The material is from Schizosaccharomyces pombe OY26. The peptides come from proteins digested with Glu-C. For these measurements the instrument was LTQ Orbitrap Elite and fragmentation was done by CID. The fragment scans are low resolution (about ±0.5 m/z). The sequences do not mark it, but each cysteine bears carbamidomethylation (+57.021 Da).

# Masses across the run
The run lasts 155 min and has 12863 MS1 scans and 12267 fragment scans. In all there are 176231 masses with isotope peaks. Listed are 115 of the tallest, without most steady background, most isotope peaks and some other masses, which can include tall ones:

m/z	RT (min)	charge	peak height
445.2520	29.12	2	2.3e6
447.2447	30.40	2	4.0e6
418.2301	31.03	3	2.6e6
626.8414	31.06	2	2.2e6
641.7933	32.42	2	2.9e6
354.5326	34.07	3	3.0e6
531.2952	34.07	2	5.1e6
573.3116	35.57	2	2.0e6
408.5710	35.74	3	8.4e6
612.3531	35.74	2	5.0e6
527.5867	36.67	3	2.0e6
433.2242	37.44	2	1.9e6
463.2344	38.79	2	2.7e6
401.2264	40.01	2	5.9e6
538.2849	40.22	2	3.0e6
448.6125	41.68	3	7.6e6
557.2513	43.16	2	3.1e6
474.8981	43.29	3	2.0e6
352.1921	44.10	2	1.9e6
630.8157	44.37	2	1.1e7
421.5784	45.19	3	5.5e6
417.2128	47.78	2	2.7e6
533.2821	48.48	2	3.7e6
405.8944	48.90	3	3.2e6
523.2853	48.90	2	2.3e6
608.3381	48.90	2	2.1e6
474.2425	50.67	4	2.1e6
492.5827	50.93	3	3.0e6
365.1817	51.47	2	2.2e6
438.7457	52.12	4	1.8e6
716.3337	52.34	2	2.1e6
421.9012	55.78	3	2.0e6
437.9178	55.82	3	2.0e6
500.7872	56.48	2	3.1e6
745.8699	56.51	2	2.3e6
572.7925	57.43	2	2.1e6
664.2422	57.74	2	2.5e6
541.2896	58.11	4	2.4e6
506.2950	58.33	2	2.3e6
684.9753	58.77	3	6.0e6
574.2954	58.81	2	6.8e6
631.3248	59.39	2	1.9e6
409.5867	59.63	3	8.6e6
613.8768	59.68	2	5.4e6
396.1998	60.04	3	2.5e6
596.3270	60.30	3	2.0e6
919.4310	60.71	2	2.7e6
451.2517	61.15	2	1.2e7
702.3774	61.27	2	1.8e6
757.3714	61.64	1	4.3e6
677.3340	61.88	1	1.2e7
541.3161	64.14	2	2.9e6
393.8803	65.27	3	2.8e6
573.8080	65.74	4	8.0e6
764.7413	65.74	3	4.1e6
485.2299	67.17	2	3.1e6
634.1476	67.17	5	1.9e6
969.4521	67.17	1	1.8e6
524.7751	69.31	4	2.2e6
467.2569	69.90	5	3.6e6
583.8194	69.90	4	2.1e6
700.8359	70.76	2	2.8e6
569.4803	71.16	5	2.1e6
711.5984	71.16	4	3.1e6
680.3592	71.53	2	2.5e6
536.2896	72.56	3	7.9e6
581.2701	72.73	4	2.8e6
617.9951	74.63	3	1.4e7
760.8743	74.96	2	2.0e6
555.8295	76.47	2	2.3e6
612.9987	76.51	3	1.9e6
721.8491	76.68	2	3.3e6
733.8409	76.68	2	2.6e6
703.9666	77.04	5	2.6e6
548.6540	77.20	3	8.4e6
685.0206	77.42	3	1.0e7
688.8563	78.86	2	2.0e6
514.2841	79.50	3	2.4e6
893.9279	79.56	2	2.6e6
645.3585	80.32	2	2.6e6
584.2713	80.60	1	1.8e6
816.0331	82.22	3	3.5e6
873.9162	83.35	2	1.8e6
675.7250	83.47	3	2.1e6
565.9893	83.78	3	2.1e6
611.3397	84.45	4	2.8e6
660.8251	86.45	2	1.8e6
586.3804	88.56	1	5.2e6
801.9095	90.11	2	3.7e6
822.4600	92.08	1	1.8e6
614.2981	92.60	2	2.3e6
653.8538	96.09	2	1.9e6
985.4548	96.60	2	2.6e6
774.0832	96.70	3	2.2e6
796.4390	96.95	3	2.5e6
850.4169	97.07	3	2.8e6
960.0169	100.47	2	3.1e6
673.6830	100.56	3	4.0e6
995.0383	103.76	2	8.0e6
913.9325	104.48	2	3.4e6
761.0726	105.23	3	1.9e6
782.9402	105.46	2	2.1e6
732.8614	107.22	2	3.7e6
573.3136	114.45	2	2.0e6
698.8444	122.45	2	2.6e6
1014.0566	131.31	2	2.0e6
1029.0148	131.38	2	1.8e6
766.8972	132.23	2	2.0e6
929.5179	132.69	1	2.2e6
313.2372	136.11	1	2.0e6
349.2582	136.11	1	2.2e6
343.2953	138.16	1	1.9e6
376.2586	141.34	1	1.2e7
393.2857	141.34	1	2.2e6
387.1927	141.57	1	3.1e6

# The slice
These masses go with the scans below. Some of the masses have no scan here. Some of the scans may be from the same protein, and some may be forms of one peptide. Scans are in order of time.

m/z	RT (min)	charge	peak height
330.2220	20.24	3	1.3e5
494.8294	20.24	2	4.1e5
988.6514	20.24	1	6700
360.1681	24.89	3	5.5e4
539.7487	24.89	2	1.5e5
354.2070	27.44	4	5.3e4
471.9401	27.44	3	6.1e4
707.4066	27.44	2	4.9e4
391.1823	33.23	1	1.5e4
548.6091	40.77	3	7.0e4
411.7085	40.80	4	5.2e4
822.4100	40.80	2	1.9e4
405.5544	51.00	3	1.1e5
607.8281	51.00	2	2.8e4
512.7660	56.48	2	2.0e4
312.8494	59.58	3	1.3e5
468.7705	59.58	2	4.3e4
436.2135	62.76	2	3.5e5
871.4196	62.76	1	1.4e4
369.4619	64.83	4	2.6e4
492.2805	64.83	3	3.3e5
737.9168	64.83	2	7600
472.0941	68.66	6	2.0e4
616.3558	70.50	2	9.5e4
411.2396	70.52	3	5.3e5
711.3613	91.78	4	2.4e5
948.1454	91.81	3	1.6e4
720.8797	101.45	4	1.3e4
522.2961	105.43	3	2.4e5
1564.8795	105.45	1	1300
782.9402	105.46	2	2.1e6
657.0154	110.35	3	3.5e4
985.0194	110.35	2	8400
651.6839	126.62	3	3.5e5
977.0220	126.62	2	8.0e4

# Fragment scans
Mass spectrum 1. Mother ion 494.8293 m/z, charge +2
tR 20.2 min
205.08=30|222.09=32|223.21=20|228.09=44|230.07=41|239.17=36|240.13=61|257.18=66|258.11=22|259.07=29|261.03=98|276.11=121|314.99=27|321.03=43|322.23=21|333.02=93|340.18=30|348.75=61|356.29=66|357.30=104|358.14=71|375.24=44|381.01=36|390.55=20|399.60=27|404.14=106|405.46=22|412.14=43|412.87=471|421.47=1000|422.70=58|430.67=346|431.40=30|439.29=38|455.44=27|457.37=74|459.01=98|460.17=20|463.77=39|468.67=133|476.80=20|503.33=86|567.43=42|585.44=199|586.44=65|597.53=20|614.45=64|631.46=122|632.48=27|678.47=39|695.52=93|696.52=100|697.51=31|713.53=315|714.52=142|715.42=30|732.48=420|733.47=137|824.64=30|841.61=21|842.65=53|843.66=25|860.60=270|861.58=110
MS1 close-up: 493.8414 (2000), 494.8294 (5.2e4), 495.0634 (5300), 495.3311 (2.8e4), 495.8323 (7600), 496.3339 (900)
Leading candidate: KKTKKVKE (0.99)
Marked peaks: 239.17: b2-H2O, 240.13: b2-NH3, 257.18: b2, 276.11: y2, 340.18: b3-H2O, 357.30: b6++ or y3-H2O, 375.24: y3, 421.47: b7++, 430.67: y7++, 503.33: y4, 597.53: b5-NH3, 631.46: y5, 632.48: y5 M+1, 695.52: b6-H2O, 696.52: b6-NH3, 697.51: b6-NH3 M+1, 713.53: b6, 732.48: y6, 733.47: y6 M+1, 824.64: b7-NH3, 841.61: b7, 842.65: y7-H2O, 843.66: y7-H2O M+1, 860.60: y7, 861.58: y7 M+1

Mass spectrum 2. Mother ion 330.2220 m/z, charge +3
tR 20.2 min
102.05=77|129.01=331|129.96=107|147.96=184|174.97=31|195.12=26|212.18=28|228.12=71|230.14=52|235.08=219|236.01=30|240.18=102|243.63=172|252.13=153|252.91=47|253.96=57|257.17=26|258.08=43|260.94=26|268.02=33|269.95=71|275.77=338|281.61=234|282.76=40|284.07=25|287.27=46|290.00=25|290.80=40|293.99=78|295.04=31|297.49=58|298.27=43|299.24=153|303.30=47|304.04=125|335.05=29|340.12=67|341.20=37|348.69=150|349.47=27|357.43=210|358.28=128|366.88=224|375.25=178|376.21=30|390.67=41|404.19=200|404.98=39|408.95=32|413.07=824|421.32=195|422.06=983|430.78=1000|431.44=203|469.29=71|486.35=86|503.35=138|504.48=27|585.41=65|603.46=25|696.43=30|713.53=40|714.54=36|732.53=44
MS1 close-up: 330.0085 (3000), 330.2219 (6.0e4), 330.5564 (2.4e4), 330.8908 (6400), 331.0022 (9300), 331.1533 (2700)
The same neutral mass as scan 1, in a different charge state and at about the same time. Shared peaks include scan 1's b2, b6, b7++, y3, y4, y6 and y7++.
Leading candidate: KKTKKVKE (0.99)
Marked peaks: 129.01: b2++, 147.96: y1, 240.18: b2-NH3, 252.13: y4++, 257.17: b2, 281.61: b7+++ or y7-H2O+++, 357.43: b6++, 366.88: y6++, 375.25: y3, 376.21: y3 M+1, 421.32: b7++, 430.78: y7++, 486.35: b4, 503.35: y4, 504.48: y4 M+1, 713.53: b6, 732.53: y6

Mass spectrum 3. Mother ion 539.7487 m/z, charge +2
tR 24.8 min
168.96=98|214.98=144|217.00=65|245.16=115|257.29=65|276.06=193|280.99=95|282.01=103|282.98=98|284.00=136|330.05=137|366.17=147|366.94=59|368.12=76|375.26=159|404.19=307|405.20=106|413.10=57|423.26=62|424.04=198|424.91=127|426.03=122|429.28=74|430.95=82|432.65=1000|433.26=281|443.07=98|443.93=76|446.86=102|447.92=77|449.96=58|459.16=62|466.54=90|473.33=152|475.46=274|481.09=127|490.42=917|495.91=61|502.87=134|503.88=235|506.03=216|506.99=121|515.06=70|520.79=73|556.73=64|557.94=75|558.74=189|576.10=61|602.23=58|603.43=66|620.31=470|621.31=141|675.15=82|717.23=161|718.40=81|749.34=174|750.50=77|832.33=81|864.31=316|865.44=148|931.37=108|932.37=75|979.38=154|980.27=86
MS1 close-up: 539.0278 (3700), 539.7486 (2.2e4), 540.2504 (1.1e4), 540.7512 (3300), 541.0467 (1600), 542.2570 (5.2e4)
Leading candidate: VDDESEKKE (0.99)
Marked peaks: 214.98: b2, 276.06: y2, 330.05: b3, 375.26: y6++, 404.19: y3, 405.20: y3 M+1, 432.65: y7++, 459.16: b4, 490.42: y8++, 602.23: y5-H2O, 620.31: y5, 621.31: y5 M+1, 675.15: b6, 749.34: y6, 750.50: y6 M+1, 864.31: y7, 865.44: y7 M+1, 931.37: b8, 932.37: b8 M+1, 979.38: y8, 980.27: y8 M+1

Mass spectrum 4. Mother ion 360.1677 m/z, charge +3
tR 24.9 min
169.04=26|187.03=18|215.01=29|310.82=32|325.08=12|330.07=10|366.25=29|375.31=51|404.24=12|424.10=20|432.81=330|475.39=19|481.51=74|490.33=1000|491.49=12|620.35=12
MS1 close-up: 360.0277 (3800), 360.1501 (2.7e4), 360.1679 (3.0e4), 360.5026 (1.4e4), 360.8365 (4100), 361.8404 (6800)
The same neutral mass as scan 3, at another charge and at about the same time. Recurring here: scan 3's b2, y5, y6++, y7++ and y8++.
Leading candidate: VDDESEKKE (0.99)
Marked peaks: 215.01: b2, 310.82: y5++, 366.25: y6-H2O++, 375.31: y6++, 432.81: y7++, 490.33: y8++, 620.35: y5

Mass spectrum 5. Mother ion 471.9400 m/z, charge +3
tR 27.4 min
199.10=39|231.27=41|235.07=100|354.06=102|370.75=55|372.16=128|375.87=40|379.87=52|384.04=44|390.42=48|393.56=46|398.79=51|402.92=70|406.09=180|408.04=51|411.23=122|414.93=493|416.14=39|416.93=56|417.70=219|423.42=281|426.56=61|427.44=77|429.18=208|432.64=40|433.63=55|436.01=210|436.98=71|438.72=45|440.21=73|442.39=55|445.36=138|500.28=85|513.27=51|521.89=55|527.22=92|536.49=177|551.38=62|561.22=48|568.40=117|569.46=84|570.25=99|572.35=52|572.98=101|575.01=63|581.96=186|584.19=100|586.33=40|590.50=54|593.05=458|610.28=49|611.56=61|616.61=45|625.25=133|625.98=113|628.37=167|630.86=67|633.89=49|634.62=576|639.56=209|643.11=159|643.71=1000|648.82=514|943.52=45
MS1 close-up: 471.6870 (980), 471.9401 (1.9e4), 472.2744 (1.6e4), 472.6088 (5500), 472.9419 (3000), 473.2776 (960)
Leading candidate: KTIKDTVKKHSE (0.99)
Marked peaks: 235.07: y2, 354.06: y3-H2O, 372.16: y3, 414.93: y7++, 500.28: y4, 521.89: b9++, 536.49: y9++, 568.40: b5-H2O, 586.33: b5, 590.50: b10++, 593.05: y10++, 610.28: y5-H2O, 628.37: y5, 633.89: b11++, 643.71: y11++, 943.52: y8

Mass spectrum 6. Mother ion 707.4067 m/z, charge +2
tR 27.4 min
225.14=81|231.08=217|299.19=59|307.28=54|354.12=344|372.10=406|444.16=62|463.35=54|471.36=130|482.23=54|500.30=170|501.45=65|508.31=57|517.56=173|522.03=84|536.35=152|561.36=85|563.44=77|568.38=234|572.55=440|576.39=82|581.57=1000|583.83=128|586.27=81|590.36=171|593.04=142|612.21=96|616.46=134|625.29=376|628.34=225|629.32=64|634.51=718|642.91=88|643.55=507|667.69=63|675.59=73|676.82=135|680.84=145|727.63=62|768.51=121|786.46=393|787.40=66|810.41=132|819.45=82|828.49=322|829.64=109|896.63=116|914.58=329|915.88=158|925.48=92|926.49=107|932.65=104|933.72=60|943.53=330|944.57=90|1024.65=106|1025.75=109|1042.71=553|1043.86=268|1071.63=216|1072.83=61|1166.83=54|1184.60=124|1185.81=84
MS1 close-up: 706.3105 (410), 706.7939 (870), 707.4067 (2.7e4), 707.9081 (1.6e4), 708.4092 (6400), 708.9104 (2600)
The same neutral mass as scan 5, in a different charge state and at about the same time. The peaks in common include scan 5's b10++, y3, y4, y5, y8, y9++, y10++ and y11++.
Leading candidate: KTIKDTVKKHSE (0.99)
Marked peaks: 372.10: y3, 463.35: y8-H2O++, 471.36: b4, 482.23: y4-H2O, 500.30: y4, 501.45: y4 M+1, 522.03: b9++, 536.35: y9++, 568.38: b5-H2O, 586.27: b5, 590.36: b10++, 593.04: y10++, 628.34: y5, 629.32: y5 M+1, 643.55: y11++, 727.63: y6, 768.51: b7-H2O, 786.46: b7, 787.40: b7 M+1, 828.49: y7, 829.64: y7 M+1, 896.63: b8-H2O, 914.58: b8, 925.48: y8-H2O, 926.49: y8-NH3, 943.53: y8, 944.57: y8 M+1, 1024.65: b9-H2O, 1025.75: b9-NH3, 1042.71: b9, 1043.86: b9 M+1, 1071.63: y9, 1166.83: y10-H2O, 1184.60: y10

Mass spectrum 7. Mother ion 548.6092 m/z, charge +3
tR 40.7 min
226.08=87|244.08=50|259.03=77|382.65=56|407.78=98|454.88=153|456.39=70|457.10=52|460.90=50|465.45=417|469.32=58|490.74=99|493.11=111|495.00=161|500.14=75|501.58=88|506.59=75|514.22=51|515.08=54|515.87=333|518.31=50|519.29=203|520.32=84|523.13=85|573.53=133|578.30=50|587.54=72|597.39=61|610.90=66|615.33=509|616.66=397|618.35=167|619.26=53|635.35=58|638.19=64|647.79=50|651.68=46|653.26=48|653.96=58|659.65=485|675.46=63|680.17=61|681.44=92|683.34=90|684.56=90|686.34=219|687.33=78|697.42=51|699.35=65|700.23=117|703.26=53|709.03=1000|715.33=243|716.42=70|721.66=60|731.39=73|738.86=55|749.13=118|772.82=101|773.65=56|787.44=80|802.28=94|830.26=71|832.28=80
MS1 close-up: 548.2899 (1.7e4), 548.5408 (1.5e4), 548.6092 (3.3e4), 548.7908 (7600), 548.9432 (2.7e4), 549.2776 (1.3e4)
Leading candidate: VKNEEDDKAPKIEE (0.99)
Marked peaks: 407.78: y7++, 465.45: y8++, 518.31: y4, 523.13: y9++, 615.33: y5, 684.56: b12++, 686.34: y6, 687.33: y6 M+1, 709.03: y12++, 715.33: b6, 716.42: b6 M+1, 749.13: b13++, 772.82: y13++, 830.26: b7

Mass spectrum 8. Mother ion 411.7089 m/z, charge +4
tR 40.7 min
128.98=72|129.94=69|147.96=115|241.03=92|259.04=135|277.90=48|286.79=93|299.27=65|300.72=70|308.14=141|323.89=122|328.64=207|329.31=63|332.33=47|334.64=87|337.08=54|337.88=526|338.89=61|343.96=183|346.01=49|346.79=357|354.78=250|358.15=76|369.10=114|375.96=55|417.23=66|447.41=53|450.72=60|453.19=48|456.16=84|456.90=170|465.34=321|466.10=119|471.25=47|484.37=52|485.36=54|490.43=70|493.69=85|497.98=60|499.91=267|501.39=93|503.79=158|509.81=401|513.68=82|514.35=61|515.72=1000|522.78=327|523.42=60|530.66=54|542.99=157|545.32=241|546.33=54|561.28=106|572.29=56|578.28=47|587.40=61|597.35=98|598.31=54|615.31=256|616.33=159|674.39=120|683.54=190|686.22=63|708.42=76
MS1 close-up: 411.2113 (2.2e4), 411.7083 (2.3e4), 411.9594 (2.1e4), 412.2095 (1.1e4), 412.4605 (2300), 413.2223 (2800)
Same neutral mass as scan 7, at another charge and at about the same time. Shared peaks include scan 7's y5, y6, y8++ and y9++.
Leading candidate: VKNEEDDKAPKIEE (0.99)
Marked peaks: 147.96: y1, 259.04: y2-H2O, 308.14: y5++, 343.96: y6++ or b9+++, 465.34: y8++, 471.25: b4, 499.91: b13+++, 515.72: b9++ or y13+++, 522.78: y9++, 587.40: y10++, 597.35: y5-H2O, 615.31: y5, 686.22: y6

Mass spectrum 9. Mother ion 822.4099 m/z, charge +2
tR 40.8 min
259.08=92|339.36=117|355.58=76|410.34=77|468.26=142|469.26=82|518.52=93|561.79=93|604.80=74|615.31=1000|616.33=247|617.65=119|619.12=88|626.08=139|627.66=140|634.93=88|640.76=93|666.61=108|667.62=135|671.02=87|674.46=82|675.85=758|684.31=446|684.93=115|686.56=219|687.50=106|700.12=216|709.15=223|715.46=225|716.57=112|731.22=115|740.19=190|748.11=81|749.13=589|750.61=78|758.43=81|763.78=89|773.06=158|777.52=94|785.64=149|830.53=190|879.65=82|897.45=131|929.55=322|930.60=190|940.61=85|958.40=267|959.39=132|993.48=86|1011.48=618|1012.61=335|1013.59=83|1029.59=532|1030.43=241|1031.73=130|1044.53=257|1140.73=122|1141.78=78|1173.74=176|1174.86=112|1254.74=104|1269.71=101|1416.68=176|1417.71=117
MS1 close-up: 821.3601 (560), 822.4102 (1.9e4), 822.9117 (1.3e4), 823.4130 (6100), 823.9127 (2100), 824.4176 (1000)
Same neutral mass as scan 7, in a different charge state and at about the same time. The peaks in common include scan 7's b7, b12++, b13++, y4, y5, y6, y12++ and y13++.
Leading candidate: VKNEEDDKAPKIEE (0.99)
Marked peaks: 259.08: y2-H2O, 518.52: y4, 615.31: y5, 616.33: y5 M+1, 684.31: b12++, 686.56: y6, 709.15: y12++, 715.46: b6, 716.57: b6 M+1, 749.13: b13++, 773.06: y13++, 830.53: b7, 929.55: y8, 930.60: y8 M+1, 940.61: b8-H2O, 958.40: b8, 959.39: b8 M+1, 1011.48: b9-H2O, 1012.61: b9-H2O M+1, 1029.59: b9, 1030.43: b9 M+1, 1044.53: y9, 1173.74: y10, 1174.86: y10 M+1, 1254.74: b11, 1416.68: y12, 1417.71: y12 M+1

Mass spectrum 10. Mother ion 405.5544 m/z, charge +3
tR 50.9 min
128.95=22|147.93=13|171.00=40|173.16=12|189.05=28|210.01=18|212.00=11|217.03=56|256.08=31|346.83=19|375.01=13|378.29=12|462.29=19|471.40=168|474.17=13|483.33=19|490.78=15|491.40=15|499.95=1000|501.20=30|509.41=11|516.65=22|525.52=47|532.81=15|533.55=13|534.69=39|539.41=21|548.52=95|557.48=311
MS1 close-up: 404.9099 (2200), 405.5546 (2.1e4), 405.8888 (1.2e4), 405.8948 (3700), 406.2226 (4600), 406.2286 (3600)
Leading candidate: TDGPRLLRGTE (0.99)
Marked peaks: 189.05: a2, 217.03: b2, 256.08: b3-H2O, 471.40: y8++, 499.95: y9++, 548.52: y10-H2O++, 557.48: y10++

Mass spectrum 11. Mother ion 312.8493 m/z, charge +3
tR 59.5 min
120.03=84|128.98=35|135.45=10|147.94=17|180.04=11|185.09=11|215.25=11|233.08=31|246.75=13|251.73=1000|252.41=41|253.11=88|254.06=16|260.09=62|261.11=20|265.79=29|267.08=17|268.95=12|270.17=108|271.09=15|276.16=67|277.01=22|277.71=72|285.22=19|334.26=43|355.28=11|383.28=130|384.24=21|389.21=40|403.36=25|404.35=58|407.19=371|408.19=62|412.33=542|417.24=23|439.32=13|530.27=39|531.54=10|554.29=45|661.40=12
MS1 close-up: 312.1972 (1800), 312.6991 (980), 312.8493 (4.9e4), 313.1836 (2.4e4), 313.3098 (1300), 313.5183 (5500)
Leading candidate: IRLFMKE (0.99)
Marked peaks: 120.03: imm(F), 253.11: b2-NH3, 265.79: b4++, 270.17: b2, 276.16: y2, 277.71: y4++, 334.26: y5++, 383.28: b3, 384.24: b3 M+1, 389.21: y3-H2O, 403.36: y6-H2O++, 407.19: y3, 408.19: y3 M+1, 412.33: y6++, 530.27: b4, 554.29: y4, 661.40: b5

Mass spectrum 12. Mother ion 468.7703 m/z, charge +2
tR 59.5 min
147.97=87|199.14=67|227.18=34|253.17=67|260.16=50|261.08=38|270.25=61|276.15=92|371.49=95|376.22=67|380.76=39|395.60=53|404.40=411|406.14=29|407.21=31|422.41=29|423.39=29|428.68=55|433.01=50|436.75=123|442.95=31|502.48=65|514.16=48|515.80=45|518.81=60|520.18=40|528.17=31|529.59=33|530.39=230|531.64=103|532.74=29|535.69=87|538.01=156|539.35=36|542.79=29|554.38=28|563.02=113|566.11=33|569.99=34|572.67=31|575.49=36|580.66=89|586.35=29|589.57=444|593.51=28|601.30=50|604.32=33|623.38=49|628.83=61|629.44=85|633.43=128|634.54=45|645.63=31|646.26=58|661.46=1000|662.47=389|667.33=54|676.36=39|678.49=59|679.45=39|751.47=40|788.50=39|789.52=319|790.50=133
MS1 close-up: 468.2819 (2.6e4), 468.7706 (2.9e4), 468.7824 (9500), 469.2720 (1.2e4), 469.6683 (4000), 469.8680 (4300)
The same neutral mass as scan 11, in a different charge state and at about the same time. Shared peaks include that scan's b2, b4, b5, y2, y3 and y4.
Leading candidate: IRLFMKE (0.99)
Marked peaks: 147.97: y1, 253.17: b2-NH3, 270.25: b2, 276.15: y2, 407.21: y3, 530.39: b4, 554.38: y4, 633.43: a5, 661.46: b5, 662.47: b5 M+1, 667.33: y5, 789.52: b6, 790.50: b6 M+1

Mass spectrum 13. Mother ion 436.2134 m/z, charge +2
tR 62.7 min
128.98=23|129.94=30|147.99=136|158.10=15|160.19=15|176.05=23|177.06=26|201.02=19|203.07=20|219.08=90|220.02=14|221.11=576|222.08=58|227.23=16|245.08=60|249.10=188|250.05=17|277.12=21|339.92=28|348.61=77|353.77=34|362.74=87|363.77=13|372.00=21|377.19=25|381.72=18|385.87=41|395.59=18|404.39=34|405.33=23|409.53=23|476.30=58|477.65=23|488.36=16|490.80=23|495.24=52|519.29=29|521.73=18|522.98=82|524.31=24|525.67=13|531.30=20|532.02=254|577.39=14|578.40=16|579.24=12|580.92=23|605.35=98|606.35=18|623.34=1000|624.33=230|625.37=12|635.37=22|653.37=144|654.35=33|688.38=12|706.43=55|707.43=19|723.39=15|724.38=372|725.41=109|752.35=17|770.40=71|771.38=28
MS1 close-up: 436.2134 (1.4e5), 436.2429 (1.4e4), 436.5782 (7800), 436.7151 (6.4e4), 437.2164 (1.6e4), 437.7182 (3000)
Leading candidate: TFKFEAE (0.99)
Marked peaks: 147.99: y1, 219.08: y2, 221.11: a2, 249.10: b2, 362.74: b6++, 377.19: b3, 385.87: y6++, 495.24: y4, 524.31: b4, 605.35: y5-H2O, 623.34: y5, 624.33: y5 M+1, 635.37: b5-H2O, 653.37: b5, 654.35: b5 M+1, 706.43: b6-H2O, 724.38: b6, 725.41: b6 M+1, 770.40: y6, 771.38: y6 M+1

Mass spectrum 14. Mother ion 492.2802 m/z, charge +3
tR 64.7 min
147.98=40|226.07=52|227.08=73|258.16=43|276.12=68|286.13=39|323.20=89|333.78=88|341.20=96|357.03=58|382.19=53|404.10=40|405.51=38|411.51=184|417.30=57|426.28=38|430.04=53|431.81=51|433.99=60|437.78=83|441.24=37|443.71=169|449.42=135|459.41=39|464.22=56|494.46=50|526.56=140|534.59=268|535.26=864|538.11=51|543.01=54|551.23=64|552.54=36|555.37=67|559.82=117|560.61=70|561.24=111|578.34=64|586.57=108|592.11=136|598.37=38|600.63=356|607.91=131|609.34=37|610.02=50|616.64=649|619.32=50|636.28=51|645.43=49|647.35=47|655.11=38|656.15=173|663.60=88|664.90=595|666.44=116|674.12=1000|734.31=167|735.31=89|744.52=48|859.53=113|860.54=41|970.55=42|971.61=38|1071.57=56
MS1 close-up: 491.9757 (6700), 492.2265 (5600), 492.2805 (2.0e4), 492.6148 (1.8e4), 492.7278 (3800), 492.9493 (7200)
Leading candidate: KDLFIRITPDKE (0.99)
Marked peaks: 147.98: y1, 226.07: b2-H2O, 227.08: b2-NH3, 258.16: y2-H2O, 276.12: y2, 411.51: y10+++, 494.46: b8++, 543.01: b9++, 559.82: y9++, 600.63: b10++, 616.64: y10++, 674.12: y11++

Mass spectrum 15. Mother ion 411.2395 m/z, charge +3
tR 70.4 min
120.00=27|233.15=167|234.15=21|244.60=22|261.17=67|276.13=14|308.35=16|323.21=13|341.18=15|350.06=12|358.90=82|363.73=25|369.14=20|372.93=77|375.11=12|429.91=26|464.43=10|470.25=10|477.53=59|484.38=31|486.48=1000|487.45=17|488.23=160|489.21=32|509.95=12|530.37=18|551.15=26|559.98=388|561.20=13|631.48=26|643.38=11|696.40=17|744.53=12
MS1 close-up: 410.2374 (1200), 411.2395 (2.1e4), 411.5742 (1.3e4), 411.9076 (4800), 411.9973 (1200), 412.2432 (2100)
Leading candidate: LFIRITPDKE (0.99)
Marked peaks: 120.00: imm(F), 233.15: a2, 244.60: y4++, 261.17: b2, 363.73: b6-H2O++, 372.93: b6++, 429.91: y7++, 486.48: y8++, 488.23: y4, 489.21: y4 M+1, 559.98: y9++

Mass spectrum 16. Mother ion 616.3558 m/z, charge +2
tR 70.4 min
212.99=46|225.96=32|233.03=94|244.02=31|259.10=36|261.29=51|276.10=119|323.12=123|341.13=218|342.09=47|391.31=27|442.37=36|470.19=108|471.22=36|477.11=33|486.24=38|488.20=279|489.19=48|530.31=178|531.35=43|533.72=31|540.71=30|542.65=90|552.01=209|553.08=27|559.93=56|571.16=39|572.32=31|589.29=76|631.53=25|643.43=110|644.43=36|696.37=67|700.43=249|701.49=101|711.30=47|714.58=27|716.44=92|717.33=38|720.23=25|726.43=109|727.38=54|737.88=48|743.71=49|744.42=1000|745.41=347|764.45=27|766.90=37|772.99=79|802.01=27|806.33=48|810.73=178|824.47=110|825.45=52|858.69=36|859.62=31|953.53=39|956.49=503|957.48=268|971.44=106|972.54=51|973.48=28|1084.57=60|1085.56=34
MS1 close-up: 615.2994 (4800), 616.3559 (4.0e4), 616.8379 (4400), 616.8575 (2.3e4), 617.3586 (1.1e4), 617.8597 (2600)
Leading candidate: LFIRITPDKE (0.99)
Marked peaks: 233.03: a2, 259.10: y2-NH3, 276.10: y2, 470.19: y4-H2O, 486.24: y8++, 488.20: y4, 489.19: y4 M+1, 530.31: b4, 531.35: b4 M+1, 571.16: y5-H2O, 589.29: y5, 643.43: b5, 644.43: b5 M+1, 716.44: a6, 726.43: b6-H2O, 744.42: b6, 745.41: b6 M+1, 824.47: b7-NH3, 825.45: b7-NH3 M+1, 953.53: y8-H2O, 956.49: b8, 957.48: b8 M+1, 971.44: y8, 972.54: y8 M+1, 1084.57: b9, 1085.56: b9 M+1

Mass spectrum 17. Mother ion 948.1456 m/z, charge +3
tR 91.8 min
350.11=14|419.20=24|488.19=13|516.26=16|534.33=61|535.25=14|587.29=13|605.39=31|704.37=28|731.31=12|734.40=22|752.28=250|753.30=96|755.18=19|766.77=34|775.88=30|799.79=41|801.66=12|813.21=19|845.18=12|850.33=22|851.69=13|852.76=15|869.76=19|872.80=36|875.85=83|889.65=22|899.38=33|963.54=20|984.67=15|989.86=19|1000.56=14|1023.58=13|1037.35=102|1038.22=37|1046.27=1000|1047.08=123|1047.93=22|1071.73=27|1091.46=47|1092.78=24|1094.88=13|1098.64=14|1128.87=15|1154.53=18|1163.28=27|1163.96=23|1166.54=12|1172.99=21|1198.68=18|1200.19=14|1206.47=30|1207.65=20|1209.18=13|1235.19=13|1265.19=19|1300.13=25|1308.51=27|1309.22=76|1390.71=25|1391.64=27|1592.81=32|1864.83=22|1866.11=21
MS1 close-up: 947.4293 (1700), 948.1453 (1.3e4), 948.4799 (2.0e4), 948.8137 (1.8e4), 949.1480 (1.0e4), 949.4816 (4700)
Leading candidate: LISNASDALDKIRYQSLSDPHALDAE (0.99)
Marked peaks: 534.33: y10++, 734.40: y7-H2O, 752.28: y7, 753.30: y7 M+1, 872.80: y24+++, 875.85: b24+++, 899.38: b25+++, 1037.35: b19-H2O++, 1046.27: b19++, 1071.73: y19++, 1163.28: b21++, 1172.99: y21++, 1308.51: y24++

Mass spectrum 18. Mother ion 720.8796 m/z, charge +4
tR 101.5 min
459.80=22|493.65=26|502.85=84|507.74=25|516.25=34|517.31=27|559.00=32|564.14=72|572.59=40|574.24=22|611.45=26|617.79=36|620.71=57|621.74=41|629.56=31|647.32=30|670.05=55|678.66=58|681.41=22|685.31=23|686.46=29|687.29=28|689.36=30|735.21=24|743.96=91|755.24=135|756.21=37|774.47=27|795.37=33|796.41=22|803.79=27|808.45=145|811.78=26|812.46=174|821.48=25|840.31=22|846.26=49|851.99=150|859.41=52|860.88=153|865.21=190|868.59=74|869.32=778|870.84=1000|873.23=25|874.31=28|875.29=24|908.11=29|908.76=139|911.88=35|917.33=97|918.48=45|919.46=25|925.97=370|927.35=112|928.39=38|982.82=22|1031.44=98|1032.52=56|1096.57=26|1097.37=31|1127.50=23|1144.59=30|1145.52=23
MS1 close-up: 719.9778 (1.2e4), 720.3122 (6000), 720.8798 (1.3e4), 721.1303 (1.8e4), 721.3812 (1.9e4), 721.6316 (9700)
Leading candidate: TGIGMTKNDLINNLGVIAKSGTKQFME (0.99)
Marked peaks: 689.36: b7, 755.24: y14++, 840.31: y7, 869.32: y16++, 870.84: y24+++, 925.97: y17++, 927.35: y8, 928.39: y8 M+1, 1031.44: b10, 1032.52: b10 M+1, 1096.57: y20++, 1144.59: b11, 1145.52: b11 M+1

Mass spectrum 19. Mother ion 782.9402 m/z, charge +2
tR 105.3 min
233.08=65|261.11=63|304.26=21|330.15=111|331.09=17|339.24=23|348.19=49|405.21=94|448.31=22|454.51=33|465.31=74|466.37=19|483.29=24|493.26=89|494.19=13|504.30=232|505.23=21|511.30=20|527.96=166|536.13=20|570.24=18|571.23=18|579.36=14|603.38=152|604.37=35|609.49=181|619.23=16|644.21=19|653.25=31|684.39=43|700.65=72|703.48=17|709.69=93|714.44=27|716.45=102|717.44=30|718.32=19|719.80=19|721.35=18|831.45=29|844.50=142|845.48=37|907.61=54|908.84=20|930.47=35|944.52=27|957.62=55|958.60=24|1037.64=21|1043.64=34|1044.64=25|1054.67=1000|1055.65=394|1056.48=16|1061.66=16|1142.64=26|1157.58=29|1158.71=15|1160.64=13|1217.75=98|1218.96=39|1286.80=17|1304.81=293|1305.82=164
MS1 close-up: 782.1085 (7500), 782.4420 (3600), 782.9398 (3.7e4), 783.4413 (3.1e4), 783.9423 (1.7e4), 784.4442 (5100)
Leading candidate: FISYPIQLVVTRE (0.99)
Marked peaks: 233.08: a2, 261.11: b2, 304.26: y2, 330.15: b3-H2O, 348.19: b3, 405.21: y3, 483.29: a4, 493.26: b4-H2O, 494.19: b4-H2O M+1, 504.30: y4, 505.23: y4 M+1, 511.30: b4, 527.96: y9++, 603.38: y5, 604.37: y5 M+1, 609.49: y10++, 709.69: y12++ or b12++, 716.45: y6, 717.44: y6 M+1, 831.45: b7-H2O, 844.50: y7, 845.48: y7 M+1, 944.52: b8-H2O, 957.62: y8, 958.60: y8 M+1, 1037.64: y9-NH3, 1043.64: b9-H2O, 1054.67: y9, 1055.65: y9 M+1, 1061.66: b9, 1142.64: b10-H2O, 1217.75: y10, 1304.81: y11, 1305.82: y11 M+1

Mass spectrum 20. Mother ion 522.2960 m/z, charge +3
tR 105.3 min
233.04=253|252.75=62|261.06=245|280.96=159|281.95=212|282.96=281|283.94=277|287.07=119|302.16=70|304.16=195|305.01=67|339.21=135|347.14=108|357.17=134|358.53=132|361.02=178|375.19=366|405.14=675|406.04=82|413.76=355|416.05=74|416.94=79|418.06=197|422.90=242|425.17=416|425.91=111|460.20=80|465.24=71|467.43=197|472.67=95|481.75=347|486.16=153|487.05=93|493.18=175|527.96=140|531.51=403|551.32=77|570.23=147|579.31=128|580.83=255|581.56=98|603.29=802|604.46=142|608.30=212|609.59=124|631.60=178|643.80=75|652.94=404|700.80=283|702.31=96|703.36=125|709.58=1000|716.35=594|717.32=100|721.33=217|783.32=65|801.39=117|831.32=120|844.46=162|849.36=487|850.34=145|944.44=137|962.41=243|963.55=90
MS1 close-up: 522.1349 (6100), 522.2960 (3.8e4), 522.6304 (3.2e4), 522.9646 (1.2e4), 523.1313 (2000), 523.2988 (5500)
The same neutral mass as scan 19, in a different charge state and at about the same time. The peaks in common include that scan's b2, y2, y3, y5, y6, y7, y9++ and y10++.
Leading candidate: FISYPIQLVVTRE (0.99)
Marked peaks: 233.04: a2, 252.75: y4++, 261.06: b2, 287.07: y2-NH3, 302.16: y5++, 304.16: y2, 405.14: y3, 406.04: y3 M+1, 422.90: y7++, 425.17: b7++, 472.67: b8-H2O++, 481.75: b8++, 486.16: y4-H2O, 493.18: b4-H2O, 527.96: y9++, 531.51: b9++, 580.83: b10++, 603.29: y5, 604.46: y5 M+1, 608.30: b5, 609.59: y10++, 643.80: y11-H2O++, 652.94: y11++, 703.36: b6-H2O, 709.58: y12++ or b12++, 716.35: y6, 717.32: y6 M+1, 721.33: b6, 844.46: y7, 849.36: b7, 850.34: b7 M+1, 944.44: b8-H2O, 962.41: b8, 963.55: b8 M+1

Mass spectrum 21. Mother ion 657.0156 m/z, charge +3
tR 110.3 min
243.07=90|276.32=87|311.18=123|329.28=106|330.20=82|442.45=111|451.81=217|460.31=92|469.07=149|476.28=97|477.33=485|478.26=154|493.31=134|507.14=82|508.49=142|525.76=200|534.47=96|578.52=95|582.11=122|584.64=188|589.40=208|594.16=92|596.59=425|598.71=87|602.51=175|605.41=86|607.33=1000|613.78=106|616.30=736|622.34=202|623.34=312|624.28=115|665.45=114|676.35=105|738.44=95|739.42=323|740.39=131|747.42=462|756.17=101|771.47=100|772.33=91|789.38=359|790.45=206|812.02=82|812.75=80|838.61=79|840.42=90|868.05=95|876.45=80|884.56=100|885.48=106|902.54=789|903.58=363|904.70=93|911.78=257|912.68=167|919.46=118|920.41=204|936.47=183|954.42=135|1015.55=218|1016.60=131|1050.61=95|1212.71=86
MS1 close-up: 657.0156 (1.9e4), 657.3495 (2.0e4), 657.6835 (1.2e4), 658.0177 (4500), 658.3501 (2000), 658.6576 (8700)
Leading candidate: ISQLM(ox)SLIINTVYSNKE (0.99)
Marked peaks: 276.32: y2, 311.18: b3-H2O, 329.28: b3, 442.45: b4, 451.81: b8++, 460.31: y4-NH3, 477.33: y4, 478.26: y4 M+1, 508.49: b9++, 534.47: y9++, 589.40: b5, 616.30: b11++, 622.34: y5-H2O, 623.34: y5-NH3, 624.28: y5-NH3 M+1, 665.45: b12++, 676.35: b6, 739.42: y6, 740.39: y6 M+1, 771.47: b7-H2O, 789.38: b7, 812.75: y14-NH3++, 838.61: b15-H2O++, 840.42: y7, 902.54: b8, 903.58: b8 M+1, 911.78: b16++, 954.42: y8, 1015.55: b9, 1016.60: b9 M+1, 1212.71: b11-H2O

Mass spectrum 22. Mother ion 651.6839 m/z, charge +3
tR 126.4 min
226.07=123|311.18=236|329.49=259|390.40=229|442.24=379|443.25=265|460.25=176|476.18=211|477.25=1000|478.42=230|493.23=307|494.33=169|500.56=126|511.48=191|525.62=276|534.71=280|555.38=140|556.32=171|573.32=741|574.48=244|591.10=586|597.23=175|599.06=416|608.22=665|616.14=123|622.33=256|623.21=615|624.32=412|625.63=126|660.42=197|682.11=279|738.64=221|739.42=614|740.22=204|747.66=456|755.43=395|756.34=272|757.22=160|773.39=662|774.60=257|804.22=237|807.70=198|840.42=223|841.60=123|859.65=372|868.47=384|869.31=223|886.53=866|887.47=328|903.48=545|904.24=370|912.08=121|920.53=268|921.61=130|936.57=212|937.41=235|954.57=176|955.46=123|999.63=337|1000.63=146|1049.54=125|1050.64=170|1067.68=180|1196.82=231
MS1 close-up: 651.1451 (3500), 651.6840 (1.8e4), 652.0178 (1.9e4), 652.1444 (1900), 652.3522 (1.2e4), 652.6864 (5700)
Compared with scan 21, the neutral mass is about 16.00 Da lighter. Shared peaks include that scan's b4, y4, y6, y7 and y8. Shifted by that mass: that scan's b5 to 573.32, b6 to 660.42, b7 to 773.39, b8 to 886.53, b9 to 999.63.
Leading candidate: ISQLMSLIINTVYSNKE (0.99)
Marked peaks: 311.18: b3-H2O, 442.24: b4, 460.25: y4-NH3, 477.25: y4, 478.42: y4 M+1, 500.56: b9++, 555.38: b5-H2O, 556.32: b5-NH3, 573.32: b5, 574.48: b5 M+1, 591.10: y10++, 599.06: b11-H2O++, 608.22: b11++, 622.33: y5-H2O, 660.42: b6, 739.42: y6, 755.43: b7-H2O, 773.39: b7, 840.42: y7, 841.60: y7 M+1, 886.53: b8, 887.47: b8 M+1, 903.48: b16++, 920.53: y16++, 937.41: y8-NH3, 954.57: y8, 955.46: y8 M+1, 999.63: b9, 1000.63: b9 M+1, 1049.54: y9-H2O, 1067.68: y9

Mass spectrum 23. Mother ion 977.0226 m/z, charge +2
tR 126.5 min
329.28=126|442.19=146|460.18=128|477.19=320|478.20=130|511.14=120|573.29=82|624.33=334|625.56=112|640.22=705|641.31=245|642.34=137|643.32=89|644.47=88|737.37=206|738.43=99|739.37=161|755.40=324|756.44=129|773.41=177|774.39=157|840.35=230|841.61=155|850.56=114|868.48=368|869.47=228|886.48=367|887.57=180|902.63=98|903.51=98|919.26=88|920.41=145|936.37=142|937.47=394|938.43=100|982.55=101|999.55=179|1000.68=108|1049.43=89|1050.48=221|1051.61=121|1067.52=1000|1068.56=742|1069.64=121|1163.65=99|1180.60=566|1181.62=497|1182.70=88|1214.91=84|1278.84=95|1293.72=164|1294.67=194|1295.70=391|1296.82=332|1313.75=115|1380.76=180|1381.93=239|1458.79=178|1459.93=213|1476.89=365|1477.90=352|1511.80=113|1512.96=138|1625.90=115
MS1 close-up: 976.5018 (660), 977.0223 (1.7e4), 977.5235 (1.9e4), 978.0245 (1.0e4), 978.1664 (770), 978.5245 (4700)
Same neutral mass as scan 22, in a different charge state and at about the same time. The peaks in common include that scan's b7, b8, b9, y4, y6, y7, y9 and y16++.
Leading candidate: ISQLMSLIINTVYSNKE (0.99)
Marked peaks: 329.28: b3, 442.19: b4, 460.18: y4-NH3, 477.19: y4, 478.20: y4 M+1, 573.29: b5, 640.22: y5, 641.31: y5 M+1, 739.37: y6, 755.40: b7-H2O, 773.41: b7, 840.35: y7, 868.48: b8-H2O, 886.48: b8, 887.57: b8 M+1, 920.41: y16++, 982.55: b9-NH3, 999.55: b9, 1000.68: b9 M+1, 1050.48: y9-NH3, 1051.61: y9-NH3 M+1, 1067.52: y9, 1068.56: y9 M+1, 1180.60: y10, 1181.62: y10 M+1, 1293.72: y11, 1295.70: b12-H2O, 1296.82: b12-H2O M+1, 1313.75: b12, 1380.76: y12, 1458.79: b13-H2O, 1476.89: b13, 1477.90: b13 M+1, 1511.80: y13

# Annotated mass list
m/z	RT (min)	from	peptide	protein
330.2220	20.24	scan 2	KKTKKVKE	swo1
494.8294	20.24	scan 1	KKTKKVKE	swo1
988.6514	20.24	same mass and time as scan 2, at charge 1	KKTKKVKE	swo1
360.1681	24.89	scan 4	VDDESEKKE	swo1
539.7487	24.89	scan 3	VDDESEKKE	swo1
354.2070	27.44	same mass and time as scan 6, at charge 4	KTIKDTVKKHSE	swo1
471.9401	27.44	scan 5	KTIKDTVKKHSE	swo1
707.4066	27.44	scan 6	KTIKDTVKKHSE	swo1
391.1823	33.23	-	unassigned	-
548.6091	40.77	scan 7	VKNEEDDKAPKIEE	swo1
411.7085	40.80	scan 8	VKNEEDDKAPKIEE	swo1
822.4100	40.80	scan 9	VKNEEDDKAPKIEE	swo1
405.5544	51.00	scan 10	TDGPRLLRGTE	swo1
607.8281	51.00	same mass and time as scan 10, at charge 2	TDGPRLLRGTE	swo1
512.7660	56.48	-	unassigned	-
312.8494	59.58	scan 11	IRLFMKE	swo1
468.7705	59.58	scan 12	IRLFMKE	swo1
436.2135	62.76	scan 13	TFKFEAE	swo1
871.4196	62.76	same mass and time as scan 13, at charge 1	TFKFEAE	swo1
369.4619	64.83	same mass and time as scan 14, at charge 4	KDLFIRITPDKE	swo1
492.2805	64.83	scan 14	KDLFIRITPDKE	swo1
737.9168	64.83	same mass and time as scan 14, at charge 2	KDLFIRITPDKE	swo1
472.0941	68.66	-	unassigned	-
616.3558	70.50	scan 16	LFIRITPDKE	swo1
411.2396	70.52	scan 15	LFIRITPDKE	swo1
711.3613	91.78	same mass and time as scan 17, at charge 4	LISNASDALDKIRYQSLSDPHALDAE	swo1
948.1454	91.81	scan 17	LISNASDALDKIRYQSLSDPHALDAE	swo1
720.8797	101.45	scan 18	TGIGMTKNDLINNLGVIAKSGTKQFME	swo1
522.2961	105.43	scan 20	FISYPIQLVVTRE	swo1
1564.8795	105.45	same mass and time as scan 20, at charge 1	FISYPIQLVVTRE	swo1
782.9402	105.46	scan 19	FISYPIQLVVTRE	swo1
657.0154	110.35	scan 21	ISQLM(ox)SLIINTVYSNKE	swo1
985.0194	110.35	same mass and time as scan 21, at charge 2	ISQLM(ox)SLIINTVYSNKE	swo1
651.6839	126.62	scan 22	ISQLMSLIINTVYSNKE	swo1
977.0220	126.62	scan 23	ISQLMSLIINTVYSNKE	swo1

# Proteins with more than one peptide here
- Scans 1, 2, 3, 4, 5, 6, 7, 8, 9, 10, 11, 12, 13, 14, 15, 16, 17, 18, 19, 20, 21, 22 and 23: 13 peptides of Heat shock protein 90 homolog (swo1, P41887). These scans cover residues 6-29, 35-72, 81-107, 163-180, 189-213 and 227-257 of its 704 residues.